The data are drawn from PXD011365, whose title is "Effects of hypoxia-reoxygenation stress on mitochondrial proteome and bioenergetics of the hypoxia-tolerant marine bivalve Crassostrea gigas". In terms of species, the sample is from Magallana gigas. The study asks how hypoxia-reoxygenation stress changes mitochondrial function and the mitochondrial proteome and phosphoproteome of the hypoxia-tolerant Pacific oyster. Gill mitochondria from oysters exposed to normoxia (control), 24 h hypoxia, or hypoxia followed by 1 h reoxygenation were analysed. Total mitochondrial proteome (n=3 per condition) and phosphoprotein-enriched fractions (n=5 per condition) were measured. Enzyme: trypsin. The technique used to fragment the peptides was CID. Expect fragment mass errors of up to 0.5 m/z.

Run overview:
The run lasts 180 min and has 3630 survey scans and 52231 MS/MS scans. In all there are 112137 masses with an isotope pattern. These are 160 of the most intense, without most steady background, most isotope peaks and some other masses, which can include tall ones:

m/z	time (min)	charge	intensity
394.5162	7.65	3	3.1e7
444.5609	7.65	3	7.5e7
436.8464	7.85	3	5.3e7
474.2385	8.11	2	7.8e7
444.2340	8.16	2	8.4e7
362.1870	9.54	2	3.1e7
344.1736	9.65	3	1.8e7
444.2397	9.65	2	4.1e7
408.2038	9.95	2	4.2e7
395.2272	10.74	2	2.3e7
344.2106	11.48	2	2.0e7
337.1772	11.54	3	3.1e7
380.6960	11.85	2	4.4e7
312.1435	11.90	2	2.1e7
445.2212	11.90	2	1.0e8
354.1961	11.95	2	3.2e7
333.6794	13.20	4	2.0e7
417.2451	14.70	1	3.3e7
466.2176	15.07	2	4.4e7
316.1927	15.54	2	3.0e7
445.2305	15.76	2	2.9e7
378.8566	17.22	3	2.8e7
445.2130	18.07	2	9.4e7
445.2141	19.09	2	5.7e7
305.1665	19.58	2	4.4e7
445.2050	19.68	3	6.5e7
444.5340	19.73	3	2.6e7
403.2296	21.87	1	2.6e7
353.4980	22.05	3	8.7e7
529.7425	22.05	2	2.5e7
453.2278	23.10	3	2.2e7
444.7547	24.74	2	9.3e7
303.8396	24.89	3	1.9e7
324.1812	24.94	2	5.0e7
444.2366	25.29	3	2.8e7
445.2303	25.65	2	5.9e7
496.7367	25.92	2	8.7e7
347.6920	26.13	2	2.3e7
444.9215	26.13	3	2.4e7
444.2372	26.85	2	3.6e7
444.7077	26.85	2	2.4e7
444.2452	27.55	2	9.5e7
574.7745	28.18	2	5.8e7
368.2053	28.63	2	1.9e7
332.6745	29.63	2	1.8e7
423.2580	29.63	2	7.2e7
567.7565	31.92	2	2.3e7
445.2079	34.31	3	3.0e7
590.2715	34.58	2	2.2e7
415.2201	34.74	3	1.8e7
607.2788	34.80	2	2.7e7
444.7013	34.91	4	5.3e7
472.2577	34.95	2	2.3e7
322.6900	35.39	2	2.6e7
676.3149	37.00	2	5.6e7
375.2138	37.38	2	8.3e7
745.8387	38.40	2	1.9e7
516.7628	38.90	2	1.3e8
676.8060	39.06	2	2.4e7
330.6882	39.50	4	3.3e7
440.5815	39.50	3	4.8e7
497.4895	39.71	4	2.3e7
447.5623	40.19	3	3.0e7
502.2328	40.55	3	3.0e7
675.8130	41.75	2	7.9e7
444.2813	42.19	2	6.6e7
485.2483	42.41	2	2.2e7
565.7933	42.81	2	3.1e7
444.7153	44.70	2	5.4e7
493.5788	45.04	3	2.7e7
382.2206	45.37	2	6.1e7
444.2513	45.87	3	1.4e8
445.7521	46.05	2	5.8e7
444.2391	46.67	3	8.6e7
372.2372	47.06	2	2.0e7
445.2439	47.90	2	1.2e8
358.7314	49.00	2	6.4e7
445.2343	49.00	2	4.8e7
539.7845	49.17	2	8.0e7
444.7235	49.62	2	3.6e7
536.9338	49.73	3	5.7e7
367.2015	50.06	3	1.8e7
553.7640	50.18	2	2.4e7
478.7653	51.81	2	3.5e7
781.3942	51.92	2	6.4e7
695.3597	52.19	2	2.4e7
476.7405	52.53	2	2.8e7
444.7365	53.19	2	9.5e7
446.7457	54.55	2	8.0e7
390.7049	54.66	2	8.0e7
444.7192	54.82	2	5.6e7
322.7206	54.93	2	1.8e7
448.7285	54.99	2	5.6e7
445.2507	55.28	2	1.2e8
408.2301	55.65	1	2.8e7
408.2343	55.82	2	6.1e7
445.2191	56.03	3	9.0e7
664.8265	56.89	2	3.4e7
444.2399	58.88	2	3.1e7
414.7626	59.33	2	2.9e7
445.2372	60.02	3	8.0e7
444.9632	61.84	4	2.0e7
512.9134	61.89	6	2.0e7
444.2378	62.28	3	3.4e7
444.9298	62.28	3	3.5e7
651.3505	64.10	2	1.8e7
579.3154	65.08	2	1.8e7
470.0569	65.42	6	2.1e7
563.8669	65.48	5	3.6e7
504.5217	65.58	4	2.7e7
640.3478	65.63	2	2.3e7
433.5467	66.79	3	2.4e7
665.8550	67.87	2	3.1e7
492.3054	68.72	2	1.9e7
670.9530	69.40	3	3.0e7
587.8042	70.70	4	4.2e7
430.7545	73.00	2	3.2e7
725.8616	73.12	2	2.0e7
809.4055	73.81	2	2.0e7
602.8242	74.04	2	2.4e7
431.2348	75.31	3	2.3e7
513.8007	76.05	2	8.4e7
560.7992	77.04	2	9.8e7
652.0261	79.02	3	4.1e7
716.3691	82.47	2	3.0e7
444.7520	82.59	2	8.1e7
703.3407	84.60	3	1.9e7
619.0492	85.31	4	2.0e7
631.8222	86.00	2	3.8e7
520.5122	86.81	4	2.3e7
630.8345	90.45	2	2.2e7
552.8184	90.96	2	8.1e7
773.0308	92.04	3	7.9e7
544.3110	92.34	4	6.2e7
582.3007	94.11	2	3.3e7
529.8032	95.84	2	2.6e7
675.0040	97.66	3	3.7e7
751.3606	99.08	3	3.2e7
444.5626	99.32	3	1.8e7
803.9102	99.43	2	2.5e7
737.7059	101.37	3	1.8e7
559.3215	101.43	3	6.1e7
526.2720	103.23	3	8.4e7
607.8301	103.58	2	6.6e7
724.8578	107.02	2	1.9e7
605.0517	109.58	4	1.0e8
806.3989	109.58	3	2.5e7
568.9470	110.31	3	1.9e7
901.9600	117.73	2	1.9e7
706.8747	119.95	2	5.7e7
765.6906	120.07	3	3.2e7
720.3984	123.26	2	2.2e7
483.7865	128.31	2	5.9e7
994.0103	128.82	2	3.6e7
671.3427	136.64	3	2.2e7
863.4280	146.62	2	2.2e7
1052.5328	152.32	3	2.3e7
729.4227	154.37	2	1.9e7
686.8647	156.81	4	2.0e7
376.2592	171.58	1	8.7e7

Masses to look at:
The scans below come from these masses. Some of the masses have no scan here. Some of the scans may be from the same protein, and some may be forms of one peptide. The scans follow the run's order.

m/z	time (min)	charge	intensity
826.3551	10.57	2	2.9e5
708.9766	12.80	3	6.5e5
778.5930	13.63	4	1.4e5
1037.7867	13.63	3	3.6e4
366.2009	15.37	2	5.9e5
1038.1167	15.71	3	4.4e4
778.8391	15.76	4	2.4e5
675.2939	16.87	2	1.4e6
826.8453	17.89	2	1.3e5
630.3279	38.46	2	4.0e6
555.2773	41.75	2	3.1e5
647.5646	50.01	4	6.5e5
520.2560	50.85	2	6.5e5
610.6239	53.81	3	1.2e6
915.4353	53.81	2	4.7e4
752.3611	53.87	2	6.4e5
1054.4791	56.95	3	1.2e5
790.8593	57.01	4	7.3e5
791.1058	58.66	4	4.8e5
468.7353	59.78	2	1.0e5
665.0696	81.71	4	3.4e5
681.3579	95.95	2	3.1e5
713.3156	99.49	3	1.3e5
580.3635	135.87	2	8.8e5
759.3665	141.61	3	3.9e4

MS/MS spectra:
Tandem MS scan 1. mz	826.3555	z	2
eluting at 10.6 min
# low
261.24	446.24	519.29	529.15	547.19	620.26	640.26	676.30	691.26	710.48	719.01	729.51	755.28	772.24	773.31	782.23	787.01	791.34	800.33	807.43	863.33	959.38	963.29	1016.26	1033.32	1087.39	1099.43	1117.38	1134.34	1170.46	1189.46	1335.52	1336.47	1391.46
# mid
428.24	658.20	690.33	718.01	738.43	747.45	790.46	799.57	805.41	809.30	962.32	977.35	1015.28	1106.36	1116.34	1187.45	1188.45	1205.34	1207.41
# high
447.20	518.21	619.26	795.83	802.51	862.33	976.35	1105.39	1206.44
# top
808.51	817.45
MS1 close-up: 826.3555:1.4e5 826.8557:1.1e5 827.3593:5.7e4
Interpretation: ASGTETENGDATAGENK
Reliability: very strong
Alternatives: none found
From: XK-related protein (CGI_10026220, K1QE53, Magallana gigas)
Matched peaks: {"261.24": "y2", "428.24": "b5-H2O", "446.24": "b5", "447.20": "y4", "518.21": "y5", "529.15": "b6-H2O", "547.19": "b6", "619.26": "y6", "620.26": "y6 isotope", "658.20": "b7-H2O", "676.30": "b7", "690.33": "y7", "691.26": "y7 isotope", "738.43": "y15-H2O^2", "747.45": "y15^2", "772.24": "b8-H2O", "805.41": "y8", "817.45": "precursor-H2O^2", "862.33": "y9", "863.33": "y9 isotope", "959.38": "y10-NH3", "962.32": "b10", "963.29": "b10 isotope", "976.35": "y10", "977.35": "y10 isotope", "1015.28": "b11-H2O", "1033.32": "b11", "1087.39": "y11-H2O", "1105.39": "y11", "1106.36": "y11 isotope", "1116.34": "b12-H2O", "1134.34": "b12", "1187.45": "b13-H2O", "1205.34": "b13", "1206.44": "y12", "1207.41": "y12 isotope", "1335.52": "y13", "1336.47": "y13 isotope", "1391.46": "b15"}

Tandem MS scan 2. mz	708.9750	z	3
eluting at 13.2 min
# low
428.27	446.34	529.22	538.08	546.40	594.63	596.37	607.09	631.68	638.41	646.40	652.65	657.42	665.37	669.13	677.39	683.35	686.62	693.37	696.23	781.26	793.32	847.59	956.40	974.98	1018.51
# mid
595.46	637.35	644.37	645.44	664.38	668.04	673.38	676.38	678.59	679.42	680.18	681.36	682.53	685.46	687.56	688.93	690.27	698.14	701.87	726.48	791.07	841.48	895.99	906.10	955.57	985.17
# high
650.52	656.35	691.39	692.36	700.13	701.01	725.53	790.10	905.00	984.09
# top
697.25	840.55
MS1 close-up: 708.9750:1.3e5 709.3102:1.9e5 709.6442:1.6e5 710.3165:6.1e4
Relative to scan 1, the neutral mass is about 473.21 Da heavier. Recurring here: scan 1's b5 and b7. Shifted by that mass, divided by the ion's charge: that scan's y15^2 to 984.09 (y19^2 here).
Interpretation: ASGTETEN[Deamidated]GDATAGENKTENK
Reliability: moderate
Alternatives: none found
From: XK-related protein (CGI_10026220, K1QE53, Magallana gigas), if the peptide is right
Matched peaks: {"428.27": "b5-H2O", "446.34": "b5", "529.22": "b6-H2O", "546.40": "y10^2", "656.35": "y19^3", "668.04": "y13^2", "676.38": "b7", "685.46": "y20^3", "697.25": "b15^2", "725.53": "y14^2", "790.10": "y15^2", "840.55": "y16^2", "905.00": "y17^2", "955.57": "y18^2", "984.09": "y19^2"}

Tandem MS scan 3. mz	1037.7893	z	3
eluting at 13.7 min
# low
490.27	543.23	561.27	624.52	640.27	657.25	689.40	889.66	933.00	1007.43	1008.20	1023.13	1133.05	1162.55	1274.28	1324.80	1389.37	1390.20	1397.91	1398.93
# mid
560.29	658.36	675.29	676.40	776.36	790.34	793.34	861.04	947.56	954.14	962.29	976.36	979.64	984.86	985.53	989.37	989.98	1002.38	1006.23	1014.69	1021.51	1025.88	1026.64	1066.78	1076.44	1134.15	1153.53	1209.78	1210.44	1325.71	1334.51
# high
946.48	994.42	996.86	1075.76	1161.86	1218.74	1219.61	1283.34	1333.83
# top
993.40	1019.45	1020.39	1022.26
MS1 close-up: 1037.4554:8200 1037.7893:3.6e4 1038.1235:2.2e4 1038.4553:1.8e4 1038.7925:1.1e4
Interpretation: ASGTETENGDATAGENKTENKTDDQQGQSK
Reliability: very strong
Alternatives: none found
From: XK-related protein (CGI_10026220, K1QE53, Magallana gigas)
Matched peaks: {"657.25": "y6-H2O", "658.36": "y6-NH3 or b7-H2O", "675.29": "y6", "689.40": "y12^2", "790.34": "y7 or b8", "861.04": "y15^2", "889.66": "y25^3", "954.14": "y17^2", "962.29": "b10", "1006.23": "y9", "1075.76": "y20^2", "1133.05": "y21^2", "1161.86": "y22^2 or b23^2", "1218.74": "y23^2", "1283.34": "y24^2 or b25^2", "1333.83": "y25^2", "1397.91": "y26^2"}

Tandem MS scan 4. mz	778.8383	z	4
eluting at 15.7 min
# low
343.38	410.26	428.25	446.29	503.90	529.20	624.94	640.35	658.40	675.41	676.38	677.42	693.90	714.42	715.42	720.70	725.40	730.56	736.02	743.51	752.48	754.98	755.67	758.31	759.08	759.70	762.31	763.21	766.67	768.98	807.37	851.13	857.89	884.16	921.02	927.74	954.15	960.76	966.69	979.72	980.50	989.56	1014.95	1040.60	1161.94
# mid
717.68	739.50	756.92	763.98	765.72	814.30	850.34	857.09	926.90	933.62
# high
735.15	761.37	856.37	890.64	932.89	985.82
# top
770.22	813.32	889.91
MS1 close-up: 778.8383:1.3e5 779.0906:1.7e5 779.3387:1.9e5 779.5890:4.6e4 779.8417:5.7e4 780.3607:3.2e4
Interpretation: ASGTETEN[Deamidated]GDATAGENKTENKTDDQQGQSK
Reliability: weak
Alternatives: ASGTETENGDATAGEN[Deamidated]KTENKTDDQQGQSK (very weak)
From: XK-related protein (CGI_10026220, K1QE53, Magallana gigas), if the peptide is right
Matched peaks under the best match: {"428.25": "b5-H2O", "446.29": "b5", "675.41": "y6", "676.38": "b7", "677.42": "b7 isotope", "717.68": "y20^3", "813.32": "y23^3 or b24^3", "856.37": "y24^3 or b25^3", "889.91": "y25^3", "932.89": "b19^2 or y26^3", "954.15": "y17^2", "966.69": "y27^3", "985.82": "y28^3"}

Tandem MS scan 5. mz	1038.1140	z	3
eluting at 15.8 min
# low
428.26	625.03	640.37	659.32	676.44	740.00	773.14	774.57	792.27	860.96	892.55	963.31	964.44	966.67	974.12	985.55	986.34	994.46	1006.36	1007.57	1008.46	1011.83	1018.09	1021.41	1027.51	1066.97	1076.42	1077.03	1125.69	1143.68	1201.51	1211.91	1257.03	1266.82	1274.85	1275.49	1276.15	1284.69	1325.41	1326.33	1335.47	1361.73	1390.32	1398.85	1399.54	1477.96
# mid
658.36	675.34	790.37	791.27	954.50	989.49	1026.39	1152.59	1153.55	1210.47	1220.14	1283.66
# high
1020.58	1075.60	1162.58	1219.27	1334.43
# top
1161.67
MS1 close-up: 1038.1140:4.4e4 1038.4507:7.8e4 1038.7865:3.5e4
Relative to scan 3, the neutral mass is about 0.97 Da heavier. The peaks in common include that scan's y6, y15^2 and y20^2.
Interpretation: ASGTETEN[Deamidated]GDATAGENKTENKTDDQQGQSK
Reliability: strong
Alternatives: none found
From: XK-related protein (CGI_10026220, K1QE53, Magallana gigas)
Matched peaks: {"428.26": "b5-H2O", "625.03": "y11^2", "658.36": "b7-H2O or y6-NH3", "675.34": "y6", "740.00": "y13^2", "790.37": "y7", "791.27": "b8", "792.27": "b8 isotope", "860.96": "y15^2", "963.31": "b10", "964.44": "b10 isotope", "985.55": "y28^3", "1066.97": "y20-NH3^2 or y20-H2O^2", "1075.60": "y20^2", "1152.59": "y22-H2O^2", "1161.67": "y22^2", "1219.27": "y23^2", "1283.66": "y24^2 or b25^2", "1325.41": "y25-H2O^2 or y25-NH3^2", "1334.43": "y25^2", "1398.85": "y26^2"}

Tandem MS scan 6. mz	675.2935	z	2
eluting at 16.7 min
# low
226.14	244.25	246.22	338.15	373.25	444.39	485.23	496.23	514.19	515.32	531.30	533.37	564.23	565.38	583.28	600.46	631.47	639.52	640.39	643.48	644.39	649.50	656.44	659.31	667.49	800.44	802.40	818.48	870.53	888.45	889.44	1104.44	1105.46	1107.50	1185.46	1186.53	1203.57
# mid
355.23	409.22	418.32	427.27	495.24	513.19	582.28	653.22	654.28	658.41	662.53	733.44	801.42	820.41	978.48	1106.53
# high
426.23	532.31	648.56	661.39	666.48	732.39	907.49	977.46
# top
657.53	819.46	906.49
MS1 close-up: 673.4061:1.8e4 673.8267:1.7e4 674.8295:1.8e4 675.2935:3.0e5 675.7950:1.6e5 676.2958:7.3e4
Interpretation: ENEASSAENGDVK
Reliability: very strong
Alternatives: none found
From: a variant or close relative of XK-related protein (CGI_10026220, K1QE53, Magallana gigas)
Matched peaks: {"226.14": "b2-H2O", "244.25": "b2", "246.22": "y2", "355.23": "b3-H2O", "373.25": "b3", "418.32": "y4", "426.23": "b4-H2O", "513.19": "b5-H2O", "531.30": "b5", "532.31": "y5", "533.37": "y5 isotope", "643.48": "y6-H2O", "661.39": "y6", "662.53": "y6 isotope", "666.48": "precursor-H2O^2", "732.39": "y7", "733.44": "y7 isotope", "800.44": "b8-H2O", "801.42": "y8-H2O or b8-NH3", "818.48": "b8", "819.46": "y8", "820.41": "y8 isotope", "888.45": "y9-H2O", "889.44": "y9-NH3", "906.49": "y9", "907.49": "y9 isotope", "977.46": "y10", "978.48": "y10 isotope", "1104.44": "b11", "1105.46": "b11 isotope", "1106.53": "y11", "1107.50": "y11 isotope", "1185.46": "b12-H2O", "1186.53": "b12-NH3", "1203.57": "b12"}

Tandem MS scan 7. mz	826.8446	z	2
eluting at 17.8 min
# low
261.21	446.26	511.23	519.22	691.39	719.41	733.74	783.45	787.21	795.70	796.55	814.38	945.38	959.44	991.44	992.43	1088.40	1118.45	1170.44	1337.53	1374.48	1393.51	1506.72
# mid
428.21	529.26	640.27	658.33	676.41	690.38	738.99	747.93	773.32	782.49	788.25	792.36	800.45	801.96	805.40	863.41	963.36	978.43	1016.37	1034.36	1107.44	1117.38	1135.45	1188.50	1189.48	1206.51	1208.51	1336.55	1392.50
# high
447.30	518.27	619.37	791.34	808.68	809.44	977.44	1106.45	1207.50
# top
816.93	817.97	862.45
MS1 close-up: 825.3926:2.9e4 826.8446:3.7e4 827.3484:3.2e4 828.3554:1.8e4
Relative to scan 1, the neutral mass is about 0.98 Da heavier. Shared peaks include scan 1's y2, y4, y5, y6, y7, y8, y9 and y15^2.
Interpretation: ASGTETEN[Deamidated]GDATAGENK
Reliability: very strong
Alternatives: none found
From: XK-related protein (CGI_10026220, K1QE53, Magallana gigas)
Matched peaks: {"261.21": "y2", "428.21": "b5-H2O", "446.26": "b5", "447.30": "y4", "518.27": "y5", "529.26": "b6-H2O", "619.37": "y6", "658.33": "b7-H2O", "676.41": "b7", "690.38": "y7", "691.39": "y7 isotope", "719.41": "y14^2", "738.99": "y15-H2O^2", "747.93": "y15^2", "773.32": "b8-H2O", "782.49": "y16-H2O^2", "791.34": "b8", "792.36": "b8 isotope", "805.40": "y8", "817.97": "precursor-H2O^2", "862.45": "y9", "863.41": "y9 isotope", "945.38": "b10-H2O", "959.44": "y10-H2O", "963.36": "b10", "977.44": "y10", "978.43": "y10 isotope", "1016.37": "b11-H2O", "1034.36": "b11", "1088.40": "y11-H2O", "1106.45": "y11", "1107.44": "y11 isotope", "1117.38": "b12-H2O", "1135.45": "b12", "1188.50": "b13-H2O", "1206.51": "b13", "1207.50": "y12", "1208.51": "y12 isotope", "1336.55": "y13", "1337.53": "y13 isotope", "1374.48": "b15-H2O", "1392.50": "b15", "1393.51": "b15 isotope", "1506.72": "b16"}

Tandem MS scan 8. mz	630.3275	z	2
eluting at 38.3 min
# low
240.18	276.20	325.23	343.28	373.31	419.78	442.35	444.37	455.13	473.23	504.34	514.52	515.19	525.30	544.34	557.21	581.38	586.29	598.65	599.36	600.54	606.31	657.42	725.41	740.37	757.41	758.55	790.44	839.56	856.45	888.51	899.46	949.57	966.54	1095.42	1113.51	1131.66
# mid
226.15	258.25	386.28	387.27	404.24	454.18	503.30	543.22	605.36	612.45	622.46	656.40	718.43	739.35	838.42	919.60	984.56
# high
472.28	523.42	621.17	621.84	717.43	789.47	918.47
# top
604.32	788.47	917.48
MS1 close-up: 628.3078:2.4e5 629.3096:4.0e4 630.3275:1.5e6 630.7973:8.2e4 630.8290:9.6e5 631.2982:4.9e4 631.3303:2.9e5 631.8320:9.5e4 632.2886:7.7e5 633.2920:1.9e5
Interpretation: [Acetyl]-GDKEALTVQEK
Reliability: very strong
Alternatives: none found
From: XK-related protein (CGI_10026220, K1QE53, Magallana gigas)
Matched peaks: {"258.25": "y2-H2O", "276.20": "y2", "325.23": "b3-H2O", "343.28": "b3", "387.27": "y3-NH3", "404.24": "y3", "444.37": "a4", "454.18": "b4-H2O", "472.28": "b4", "473.23": "b4 isotope", "503.30": "y4", "504.34": "y4 isotope", "523.42": "y9^2", "525.30": "b5-H2O", "543.22": "b5", "544.34": "b5 isotope", "586.29": "y5-H2O", "604.32": "y5", "605.36": "y5 isotope", "621.17": "precursor-H2O^2", "656.40": "b6", "657.42": "b6 isotope", "717.43": "y6", "718.43": "y6 isotope", "739.35": "b7-H2O", "757.41": "b7", "788.47": "y7", "789.47": "y7 isotope", "838.42": "b8-H2O", "856.45": "b8", "899.46": "y8-H2O", "917.48": "y8", "918.47": "y8 isotope", "966.54": "b9-H2O", "984.56": "b9", "1113.51": "b10"}

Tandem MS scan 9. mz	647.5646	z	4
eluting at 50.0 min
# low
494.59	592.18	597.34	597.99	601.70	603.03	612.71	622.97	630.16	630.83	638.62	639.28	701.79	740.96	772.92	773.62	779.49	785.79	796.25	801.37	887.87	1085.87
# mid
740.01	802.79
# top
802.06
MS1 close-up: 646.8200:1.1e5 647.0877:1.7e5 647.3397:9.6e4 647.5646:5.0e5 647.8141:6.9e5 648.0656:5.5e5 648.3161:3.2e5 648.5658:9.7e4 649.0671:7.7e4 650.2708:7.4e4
Interpretation: AISVDDNVPETESKDQKPVADDSK
Reliability: strong
Alternatives: none found
From: XK-related protein (CGI_10026220, K1QE53, Magallana gigas)
Matched peaks: {"592.18": "y16^3", "740.01": "y20^3", "772.92": "y21^3", "802.06": "y22^3"}

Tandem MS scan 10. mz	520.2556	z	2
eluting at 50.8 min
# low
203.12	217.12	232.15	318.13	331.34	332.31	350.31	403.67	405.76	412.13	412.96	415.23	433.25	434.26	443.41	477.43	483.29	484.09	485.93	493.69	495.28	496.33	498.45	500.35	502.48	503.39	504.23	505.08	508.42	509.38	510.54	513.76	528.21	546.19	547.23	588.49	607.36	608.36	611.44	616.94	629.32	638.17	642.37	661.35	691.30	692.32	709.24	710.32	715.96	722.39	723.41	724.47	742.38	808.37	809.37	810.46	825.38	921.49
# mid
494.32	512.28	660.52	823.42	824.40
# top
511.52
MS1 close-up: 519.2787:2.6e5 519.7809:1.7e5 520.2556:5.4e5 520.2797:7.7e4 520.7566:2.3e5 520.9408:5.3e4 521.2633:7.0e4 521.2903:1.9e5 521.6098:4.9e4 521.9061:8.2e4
Interpretation: TDTDLYVGR
Reliability: very strong
Alternatives: none found
From: DM9 domain-containing protein (A0A8W8MSK7, Magallana gigas)
Matched peaks: {"217.12": "b2", "232.15": "y2", "318.13": "b3", "331.34": "y3", "415.23": "b4-H2O", "433.25": "b4", "494.32": "y4", "511.52": "precursor-H2O^2", "528.21": "b5-H2O", "546.19": "b5", "547.23": "b5 isotope", "607.36": "y5", "691.30": "b6-H2O", "709.24": "b6", "722.39": "y6", "808.37": "b7", "823.42": "y7", "921.49": "y8-NH3"}

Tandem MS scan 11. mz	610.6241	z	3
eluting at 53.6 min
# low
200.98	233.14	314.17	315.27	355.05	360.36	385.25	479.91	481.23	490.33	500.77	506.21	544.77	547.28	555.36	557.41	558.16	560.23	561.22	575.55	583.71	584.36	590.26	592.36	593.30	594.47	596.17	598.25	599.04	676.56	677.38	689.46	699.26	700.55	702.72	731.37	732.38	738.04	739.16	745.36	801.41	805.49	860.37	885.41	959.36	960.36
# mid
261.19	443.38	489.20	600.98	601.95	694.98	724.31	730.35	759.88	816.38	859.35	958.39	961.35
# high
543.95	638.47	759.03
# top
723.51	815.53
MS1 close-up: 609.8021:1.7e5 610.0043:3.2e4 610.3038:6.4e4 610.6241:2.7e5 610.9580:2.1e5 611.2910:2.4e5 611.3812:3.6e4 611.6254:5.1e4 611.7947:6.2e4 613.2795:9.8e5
Interpretation: AELAGIC[Carbamidomethyl]DDPSEEKPAK
Reliability: very strong
Alternatives: none found
From: a variant or close relative of XK-related protein (CGI_10026220, K1QE53, Magallana gigas)
Matched peaks: {"314.17": "b3", "385.25": "b4", "443.38": "y4 or y8^2", "543.95": "y15^3", "638.47": "y11^2", "694.98": "y12^2", "723.51": "y13^2", "759.03": "y14^2", "815.53": "y15^2", "885.41": "y8"}

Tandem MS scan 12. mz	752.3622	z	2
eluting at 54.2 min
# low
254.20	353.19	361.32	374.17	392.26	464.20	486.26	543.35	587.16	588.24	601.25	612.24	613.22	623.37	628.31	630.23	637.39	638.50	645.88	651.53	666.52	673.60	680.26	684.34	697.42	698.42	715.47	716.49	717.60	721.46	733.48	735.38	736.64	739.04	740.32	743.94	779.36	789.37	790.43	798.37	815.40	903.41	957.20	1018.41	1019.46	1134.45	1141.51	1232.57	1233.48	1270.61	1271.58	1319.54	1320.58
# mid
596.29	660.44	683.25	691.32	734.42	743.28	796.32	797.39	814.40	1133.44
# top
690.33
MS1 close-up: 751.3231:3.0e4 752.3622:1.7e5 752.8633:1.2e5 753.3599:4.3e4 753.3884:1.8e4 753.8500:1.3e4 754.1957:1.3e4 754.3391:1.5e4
Interpretation: AISVDDNVPETESK
Reliability: very strong
Alternatives: none found
From: XK-related protein (CGI_10026220, K1QE53, Magallana gigas)
Matched peaks: {"254.20": "b3-H2O", "353.19": "b4-H2O", "464.20": "y4", "486.26": "b5", "601.25": "b6", "660.44": "y12^2", "690.33": "y6", "691.32": "y6 isotope", "697.42": "b7-H2O", "743.28": "precursor-H2O^2", "789.37": "y7", "790.43": "y7 isotope", "796.32": "b8-H2O", "797.39": "b8-NH3", "798.37": "b8-NH3 isotope", "814.40": "b8", "815.40": "b8 isotope", "903.41": "y8", "1018.41": "y9", "1019.46": "y9 isotope", "1133.44": "y10", "1134.45": "y10 isotope", "1141.51": "b11", "1232.57": "y11", "1270.61": "b12", "1271.58": "b12 isotope", "1319.54": "y12", "1320.58": "y12 isotope"}

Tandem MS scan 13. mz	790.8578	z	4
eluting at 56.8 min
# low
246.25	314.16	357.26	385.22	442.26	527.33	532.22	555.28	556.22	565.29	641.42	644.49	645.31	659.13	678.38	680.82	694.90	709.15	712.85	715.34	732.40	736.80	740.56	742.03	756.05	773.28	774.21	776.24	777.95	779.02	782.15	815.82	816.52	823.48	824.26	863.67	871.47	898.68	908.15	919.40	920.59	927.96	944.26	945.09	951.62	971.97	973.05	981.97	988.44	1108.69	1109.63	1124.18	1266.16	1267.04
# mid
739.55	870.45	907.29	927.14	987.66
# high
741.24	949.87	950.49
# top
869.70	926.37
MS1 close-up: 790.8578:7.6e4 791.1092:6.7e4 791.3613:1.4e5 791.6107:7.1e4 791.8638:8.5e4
Relative to scan 11, this peptide measures about 1330.55 Da heavier. Shared peaks include scan 11's b3 and b4. Shifted by that mass, divided by the ion's charge: scan 11's y15^3 to 987.66 (y28^3 here).
Interpretation: AELAGIC[Carbamidomethyl]DDPSEEKPAKENEASSAENGDVK
Reliability: very strong
Alternatives: none found
From: a variant or close relative of XK-related protein (CGI_10026220, K1QE53, Magallana gigas)
Matched peaks: {"314.16": "b3", "385.22": "b4", "527.33": "a6", "555.28": "b6", "739.55": "y14^2 or y21^3", "777.95": "y22^3", "823.48": "y16^2", "869.70": "y24^3", "907.29": "y25^3", "926.37": "y26^3", "949.87": "y27^3", "987.66": "y28^3", "1108.69": "y21^2"}

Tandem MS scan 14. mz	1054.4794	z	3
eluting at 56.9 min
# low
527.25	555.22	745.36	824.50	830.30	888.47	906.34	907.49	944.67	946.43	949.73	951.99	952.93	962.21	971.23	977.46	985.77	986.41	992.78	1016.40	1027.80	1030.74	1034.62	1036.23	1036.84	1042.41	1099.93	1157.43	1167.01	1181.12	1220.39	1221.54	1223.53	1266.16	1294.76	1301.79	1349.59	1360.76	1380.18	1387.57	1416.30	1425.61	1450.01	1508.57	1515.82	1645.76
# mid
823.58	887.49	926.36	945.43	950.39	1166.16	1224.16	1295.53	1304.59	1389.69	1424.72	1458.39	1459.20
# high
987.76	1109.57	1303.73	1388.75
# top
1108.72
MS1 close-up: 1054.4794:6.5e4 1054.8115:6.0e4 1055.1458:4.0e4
Interpretation: AELAGIC[Carbamidomethyl]DDPSEEKPAKENEASSAENGDVK as its M+1 isotope
Reliability: very strong
Alternatives: none found
From: a variant or close relative of XK-related protein (CGI_10026220, K1QE53, Magallana gigas)
Matched peaks: {"555.22": "b6", "823.58": "y16^2", "830.30": "b8", "887.49": "y17^2", "906.34": "y9", "907.49": "y9 isotope", "926.36": "y26^3", "945.43": "b9", "946.43": "b9 isotope", "951.99": "y18^2", "971.23": "b18^2", "977.46": "y10", "987.76": "y28^3", "1016.40": "y19^2", "1042.41": "b10", "1108.72": "y21^2", "1166.16": "y22^2", "1223.53": "y23^2", "1303.73": "y24^2", "1349.59": "y13", "1387.57": "b13", "1388.75": "y26^2", "1458.39": "b28^2", "1515.82": "b14", "1645.76": "y16"}

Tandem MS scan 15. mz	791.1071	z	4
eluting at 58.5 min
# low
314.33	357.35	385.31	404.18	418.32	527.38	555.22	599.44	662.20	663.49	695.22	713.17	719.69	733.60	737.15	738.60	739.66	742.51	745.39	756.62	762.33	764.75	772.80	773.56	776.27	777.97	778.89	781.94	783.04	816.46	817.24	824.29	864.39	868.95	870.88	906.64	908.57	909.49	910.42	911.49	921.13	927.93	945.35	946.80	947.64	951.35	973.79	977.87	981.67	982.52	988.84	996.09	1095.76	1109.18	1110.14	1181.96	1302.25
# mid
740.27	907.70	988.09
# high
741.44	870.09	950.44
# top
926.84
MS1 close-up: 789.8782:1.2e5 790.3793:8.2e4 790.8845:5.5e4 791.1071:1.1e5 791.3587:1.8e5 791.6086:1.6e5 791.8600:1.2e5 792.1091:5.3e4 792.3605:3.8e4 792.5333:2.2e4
Relative to scan 13, this peptide measures about 1.00 Da heavier. The peaks in common include that scan's b3, b4, b6, y21^2, y24^3, y25^3, y26^3 and y28^3.
Interpretation: AELAGIC[Carbamidomethyl]DDPSEEKPAKENEASSAEN[Deamidated]GDVK
Reliability: strong
Alternatives: none found
From: a variant or close relative of XK-related protein (CGI_10026220, K1QE53, Magallana gigas)
Matched peaks: {"314.33": "b3", "385.31": "b4", "555.22": "b6", "870.09": "y24^3", "907.70": "y25^3", "926.84": "y26^3", "945.35": "b9", "950.44": "y27^3", "988.09": "y28^3", "1109.18": "y21^2"}

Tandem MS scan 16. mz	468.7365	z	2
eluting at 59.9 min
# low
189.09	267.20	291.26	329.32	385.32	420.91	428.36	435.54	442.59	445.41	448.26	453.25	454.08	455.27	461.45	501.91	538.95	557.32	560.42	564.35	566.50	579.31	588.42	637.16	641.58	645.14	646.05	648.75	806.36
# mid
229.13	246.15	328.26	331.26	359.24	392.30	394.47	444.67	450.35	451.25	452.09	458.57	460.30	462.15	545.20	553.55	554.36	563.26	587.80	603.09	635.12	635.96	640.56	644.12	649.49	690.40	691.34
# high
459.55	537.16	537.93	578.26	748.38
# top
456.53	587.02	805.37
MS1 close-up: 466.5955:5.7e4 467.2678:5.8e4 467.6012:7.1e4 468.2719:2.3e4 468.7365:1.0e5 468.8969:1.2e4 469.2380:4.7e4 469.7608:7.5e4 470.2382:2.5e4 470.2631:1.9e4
Interpretation: MGGLWTSGK
Reliability: strong
Alternatives: none found
From: DM9 domain-containing protein (A0A8W8MSK7, Magallana gigas)
Matched peaks: {"189.09": "b2", "246.15": "b3", "291.26": "y3", "359.24": "b4", "392.30": "y4", "459.55": "precursor-H2O^2", "545.20": "b5", "578.26": "y5", "579.31": "y5 isotope", "748.38": "y7", "805.37": "y8", "806.36": "y8 isotope"}

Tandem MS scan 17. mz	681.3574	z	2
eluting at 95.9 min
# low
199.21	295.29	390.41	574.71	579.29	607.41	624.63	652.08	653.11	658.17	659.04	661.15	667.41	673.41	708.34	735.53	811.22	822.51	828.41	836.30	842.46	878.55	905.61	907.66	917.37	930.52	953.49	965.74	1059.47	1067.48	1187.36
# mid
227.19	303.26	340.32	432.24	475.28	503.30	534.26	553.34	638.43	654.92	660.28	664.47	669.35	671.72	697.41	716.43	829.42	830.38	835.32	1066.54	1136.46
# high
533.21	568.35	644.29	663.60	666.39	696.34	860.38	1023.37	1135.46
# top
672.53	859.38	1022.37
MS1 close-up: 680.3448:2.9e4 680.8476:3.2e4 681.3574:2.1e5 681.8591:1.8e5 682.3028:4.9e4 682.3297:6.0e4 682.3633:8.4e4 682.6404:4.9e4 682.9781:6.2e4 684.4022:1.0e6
Interpretation: LLIYYYTEQR
Reliability: very strong
Alternatives: none found
From: XK-related protein (CGI_10026220, K1QE53, Magallana gigas)
Matched peaks: {"199.21": "a2", "227.19": "b2", "303.26": "y2", "340.32": "b3", "432.24": "y3", "475.28": "a4", "503.30": "b4", "533.21": "y4", "534.26": "y4 isotope", "568.35": "y8^2", "666.39": "b5", "667.41": "b5 isotope", "672.53": "precursor-H2O^2", "696.34": "y5", "697.41": "y5 isotope", "829.42": "b6", "830.38": "b6 isotope", "859.38": "y6", "860.38": "y6 isotope", "930.52": "b7", "1022.37": "y7", "1023.37": "y7 isotope", "1059.47": "b8", "1135.46": "y8", "1136.46": "y8 isotope"}

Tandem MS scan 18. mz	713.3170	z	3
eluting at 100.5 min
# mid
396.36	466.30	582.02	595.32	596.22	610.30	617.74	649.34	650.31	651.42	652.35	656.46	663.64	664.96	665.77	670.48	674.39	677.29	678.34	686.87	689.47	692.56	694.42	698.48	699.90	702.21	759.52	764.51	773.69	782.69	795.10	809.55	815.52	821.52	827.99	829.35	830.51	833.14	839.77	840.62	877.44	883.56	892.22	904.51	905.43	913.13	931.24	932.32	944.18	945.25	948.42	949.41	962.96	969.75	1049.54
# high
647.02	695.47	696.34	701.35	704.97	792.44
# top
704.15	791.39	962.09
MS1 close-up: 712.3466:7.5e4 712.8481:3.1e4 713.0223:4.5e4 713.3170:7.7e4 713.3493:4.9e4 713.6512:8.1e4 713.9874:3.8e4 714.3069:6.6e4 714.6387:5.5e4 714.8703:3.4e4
Interpretation: TNDEDMDGKVELPPGFMDK
Reliability: strong
Alternatives: none found
From: XK-related protein (CGI_10026220, K1QE53, Magallana gigas)
Matched peaks: {"617.74": "b11^2", "674.39": "b12^2", "694.42": "y6", "782.69": "y14^2", "791.39": "y7", "792.44": "y7 isotope", "904.51": "y8 or y16^2", "962.09": "y17^2"}

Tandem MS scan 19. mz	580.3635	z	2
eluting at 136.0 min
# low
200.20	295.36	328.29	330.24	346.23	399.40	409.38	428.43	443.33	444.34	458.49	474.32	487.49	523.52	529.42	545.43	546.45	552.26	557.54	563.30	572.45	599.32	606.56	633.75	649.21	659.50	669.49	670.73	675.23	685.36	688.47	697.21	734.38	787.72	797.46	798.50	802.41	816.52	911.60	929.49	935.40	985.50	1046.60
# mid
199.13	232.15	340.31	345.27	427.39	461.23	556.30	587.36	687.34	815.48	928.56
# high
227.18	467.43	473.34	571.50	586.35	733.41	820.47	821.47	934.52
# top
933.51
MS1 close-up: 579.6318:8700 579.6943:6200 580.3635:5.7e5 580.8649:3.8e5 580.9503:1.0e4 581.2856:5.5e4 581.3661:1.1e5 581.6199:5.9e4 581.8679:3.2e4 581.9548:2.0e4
Interpretation: ILLSFLQLGR
Reliability: very strong
Alternatives: none found
From: XK-related protein (CGI_10026220, K1QE53, Magallana gigas)
Matched peaks: {"199.13": "a2", "227.18": "b2", "232.15": "y2", "328.29": "y3-NH3", "340.31": "b3", "345.27": "y3", "409.38": "b4-H2O", "427.39": "b4", "428.43": "b4 isotope", "467.43": "y8^2", "473.34": "y4", "474.32": "y4 isotope", "556.30": "b5-H2O", "571.50": "precursor-H2O^2", "586.35": "y5", "587.36": "y5 isotope", "669.49": "b6-H2O", "687.34": "b6", "688.47": "b6 isotope", "733.41": "y6", "734.38": "y6 isotope", "797.46": "b7-H2O", "802.41": "y7-H2O", "815.48": "b7", "816.52": "b7 isotope", "820.47": "y7", "821.47": "y7 isotope", "911.60": "b8-NH3", "928.56": "b8", "929.49": "b8 isotope", "933.51": "y8", "934.52": "y8 isotope", "985.50": "b9", "1046.60": "y9"}

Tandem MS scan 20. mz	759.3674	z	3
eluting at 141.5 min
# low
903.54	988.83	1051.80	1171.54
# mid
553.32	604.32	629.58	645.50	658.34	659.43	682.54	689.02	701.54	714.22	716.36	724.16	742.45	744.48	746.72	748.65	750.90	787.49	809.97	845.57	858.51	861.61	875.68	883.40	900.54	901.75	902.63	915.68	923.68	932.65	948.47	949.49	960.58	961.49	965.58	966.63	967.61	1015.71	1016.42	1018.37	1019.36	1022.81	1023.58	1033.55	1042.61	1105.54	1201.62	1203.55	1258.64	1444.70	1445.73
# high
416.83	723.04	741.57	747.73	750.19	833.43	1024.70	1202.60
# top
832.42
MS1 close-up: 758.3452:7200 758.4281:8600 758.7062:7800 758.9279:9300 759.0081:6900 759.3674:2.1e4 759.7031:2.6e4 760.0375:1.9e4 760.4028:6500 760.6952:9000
Interpretation: DIALNMLETGLSGEPC[Carbamidomethyl]EVTAR
Reliability: very strong
Alternatives: none found
From: Large ribosomal subunit protein uL29m (CGI_10025661, K1RCJ5, Magallana gigas)
Matched peaks: {"416.83": "y7^2", "553.32": "y10^2", "658.34": "b6 or b13^2", "689.02": "y13^2", "723.04": "b14^2", "809.97": "y15^2", "832.42": "y7", "833.43": "y7 isotope", "875.68": "y16^2", "883.40": "b8-NH3", "900.54": "b8", "932.65": "y17^2", "965.58": "b18^2", "988.83": "y18^2", "1018.37": "y9", "1019.36": "y9 isotope", "1024.70": "y19^2", "1042.61": "b20-H2O^2", "1051.80": "b20^2", "1105.54": "y10", "1171.54": "b11", "1258.64": "b12", "1444.70": "b14", "1445.73": "b14 isotope"}

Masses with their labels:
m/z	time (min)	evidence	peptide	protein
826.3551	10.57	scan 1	ASGTETENGDATAGENK	XK-related protein (K1QE53)
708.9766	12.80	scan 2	ASGTETEN[Deamidated]GDATAGENKTENK (uncertain)	XK-related protein (K1QE53), if the peptide is right
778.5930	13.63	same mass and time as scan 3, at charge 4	ASGTETENGDATAGENKTENKTDDQQGQSK	XK-related protein (K1QE53)
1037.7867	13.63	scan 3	ASGTETENGDATAGENKTENKTDDQQGQSK	XK-related protein (K1QE53)
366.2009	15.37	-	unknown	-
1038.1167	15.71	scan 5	ASGTETEN[Deamidated]GDATAGENKTENKTDDQQGQSK	XK-related protein (K1QE53)
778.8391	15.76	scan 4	ASGTETEN[Deamidated]GDATAGENKTENKTDDQQGQSK (only a guess)	XK-related protein (K1QE53), if the peptide is right
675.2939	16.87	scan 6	ENEASSAENGDVK	a variant or close relative of XK-related protein (K1QE53)
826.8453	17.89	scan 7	ASGTETEN[Deamidated]GDATAGENK	XK-related protein (K1QE53)
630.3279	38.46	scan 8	[Acetyl]-GDKEALTVQEK	XK-related protein (K1QE53)
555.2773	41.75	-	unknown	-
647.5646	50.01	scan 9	AISVDDNVPETESKDQKPVADDSK	XK-related protein (K1QE53)
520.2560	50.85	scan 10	TDTDLYVGR	DM9 domain-containing protein (A0A8W8MSK7)
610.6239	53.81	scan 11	AELAGIC[Carbamidomethyl]DDPSEEKPAK	a variant or close relative of XK-related protein (K1QE53)
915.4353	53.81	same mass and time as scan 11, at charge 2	AELAGIC[Carbamidomethyl]DDPSEEKPAK	a variant or close relative of XK-related protein (K1QE53)
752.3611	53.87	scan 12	AISVDDNVPETESK	XK-related protein (K1QE53)
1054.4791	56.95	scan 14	AELAGIC[Carbamidomethyl]DDPSEEKPAKENEASSAENGDVK as its M+1 isotope	a variant or close relative of XK-related protein (K1QE53)
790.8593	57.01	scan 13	AELAGIC[Carbamidomethyl]DDPSEEKPAKENEASSAENGDVK	a variant or close relative of XK-related protein (K1QE53)
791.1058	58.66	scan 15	AELAGIC[Carbamidomethyl]DDPSEEKPAKENEASSAEN[Deamidated]GDVK	a variant or close relative of XK-related protein (K1QE53)
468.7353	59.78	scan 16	MGGLWTSGK	DM9 domain-containing protein (A0A8W8MSK7)
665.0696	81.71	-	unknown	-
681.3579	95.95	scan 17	LLIYYYTEQR	XK-related protein (K1QE53)
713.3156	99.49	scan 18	TNDEDMDGKVELPPGFMDK	XK-related protein (K1QE53)
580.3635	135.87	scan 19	ILLSFLQLGR	XK-related protein (K1QE53)
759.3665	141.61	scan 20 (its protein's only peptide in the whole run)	DIALNMLETGLSGEPC[Carbamidomethyl]EVTAR	Large ribosomal subunit protein uL29m (K1RCJ5) (rests on one peptide)

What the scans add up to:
- Scans 1, 3, 5, 6, 7, 8, 9, 11, 12, 13, 14, 15, 17, 18 and 19: 11 peptides of XK-related protein (CGI_10026220, K1QE53, Magallana gigas) or of its close relatives. Scans 2 and 4 may belong here too.
- Scans 10 and 16: 2 peptides of DM9 domain-containing protein (A0A8W8MSK7, Magallana gigas). These scans cover residues 45-53 and 105-113 of its 153 residues.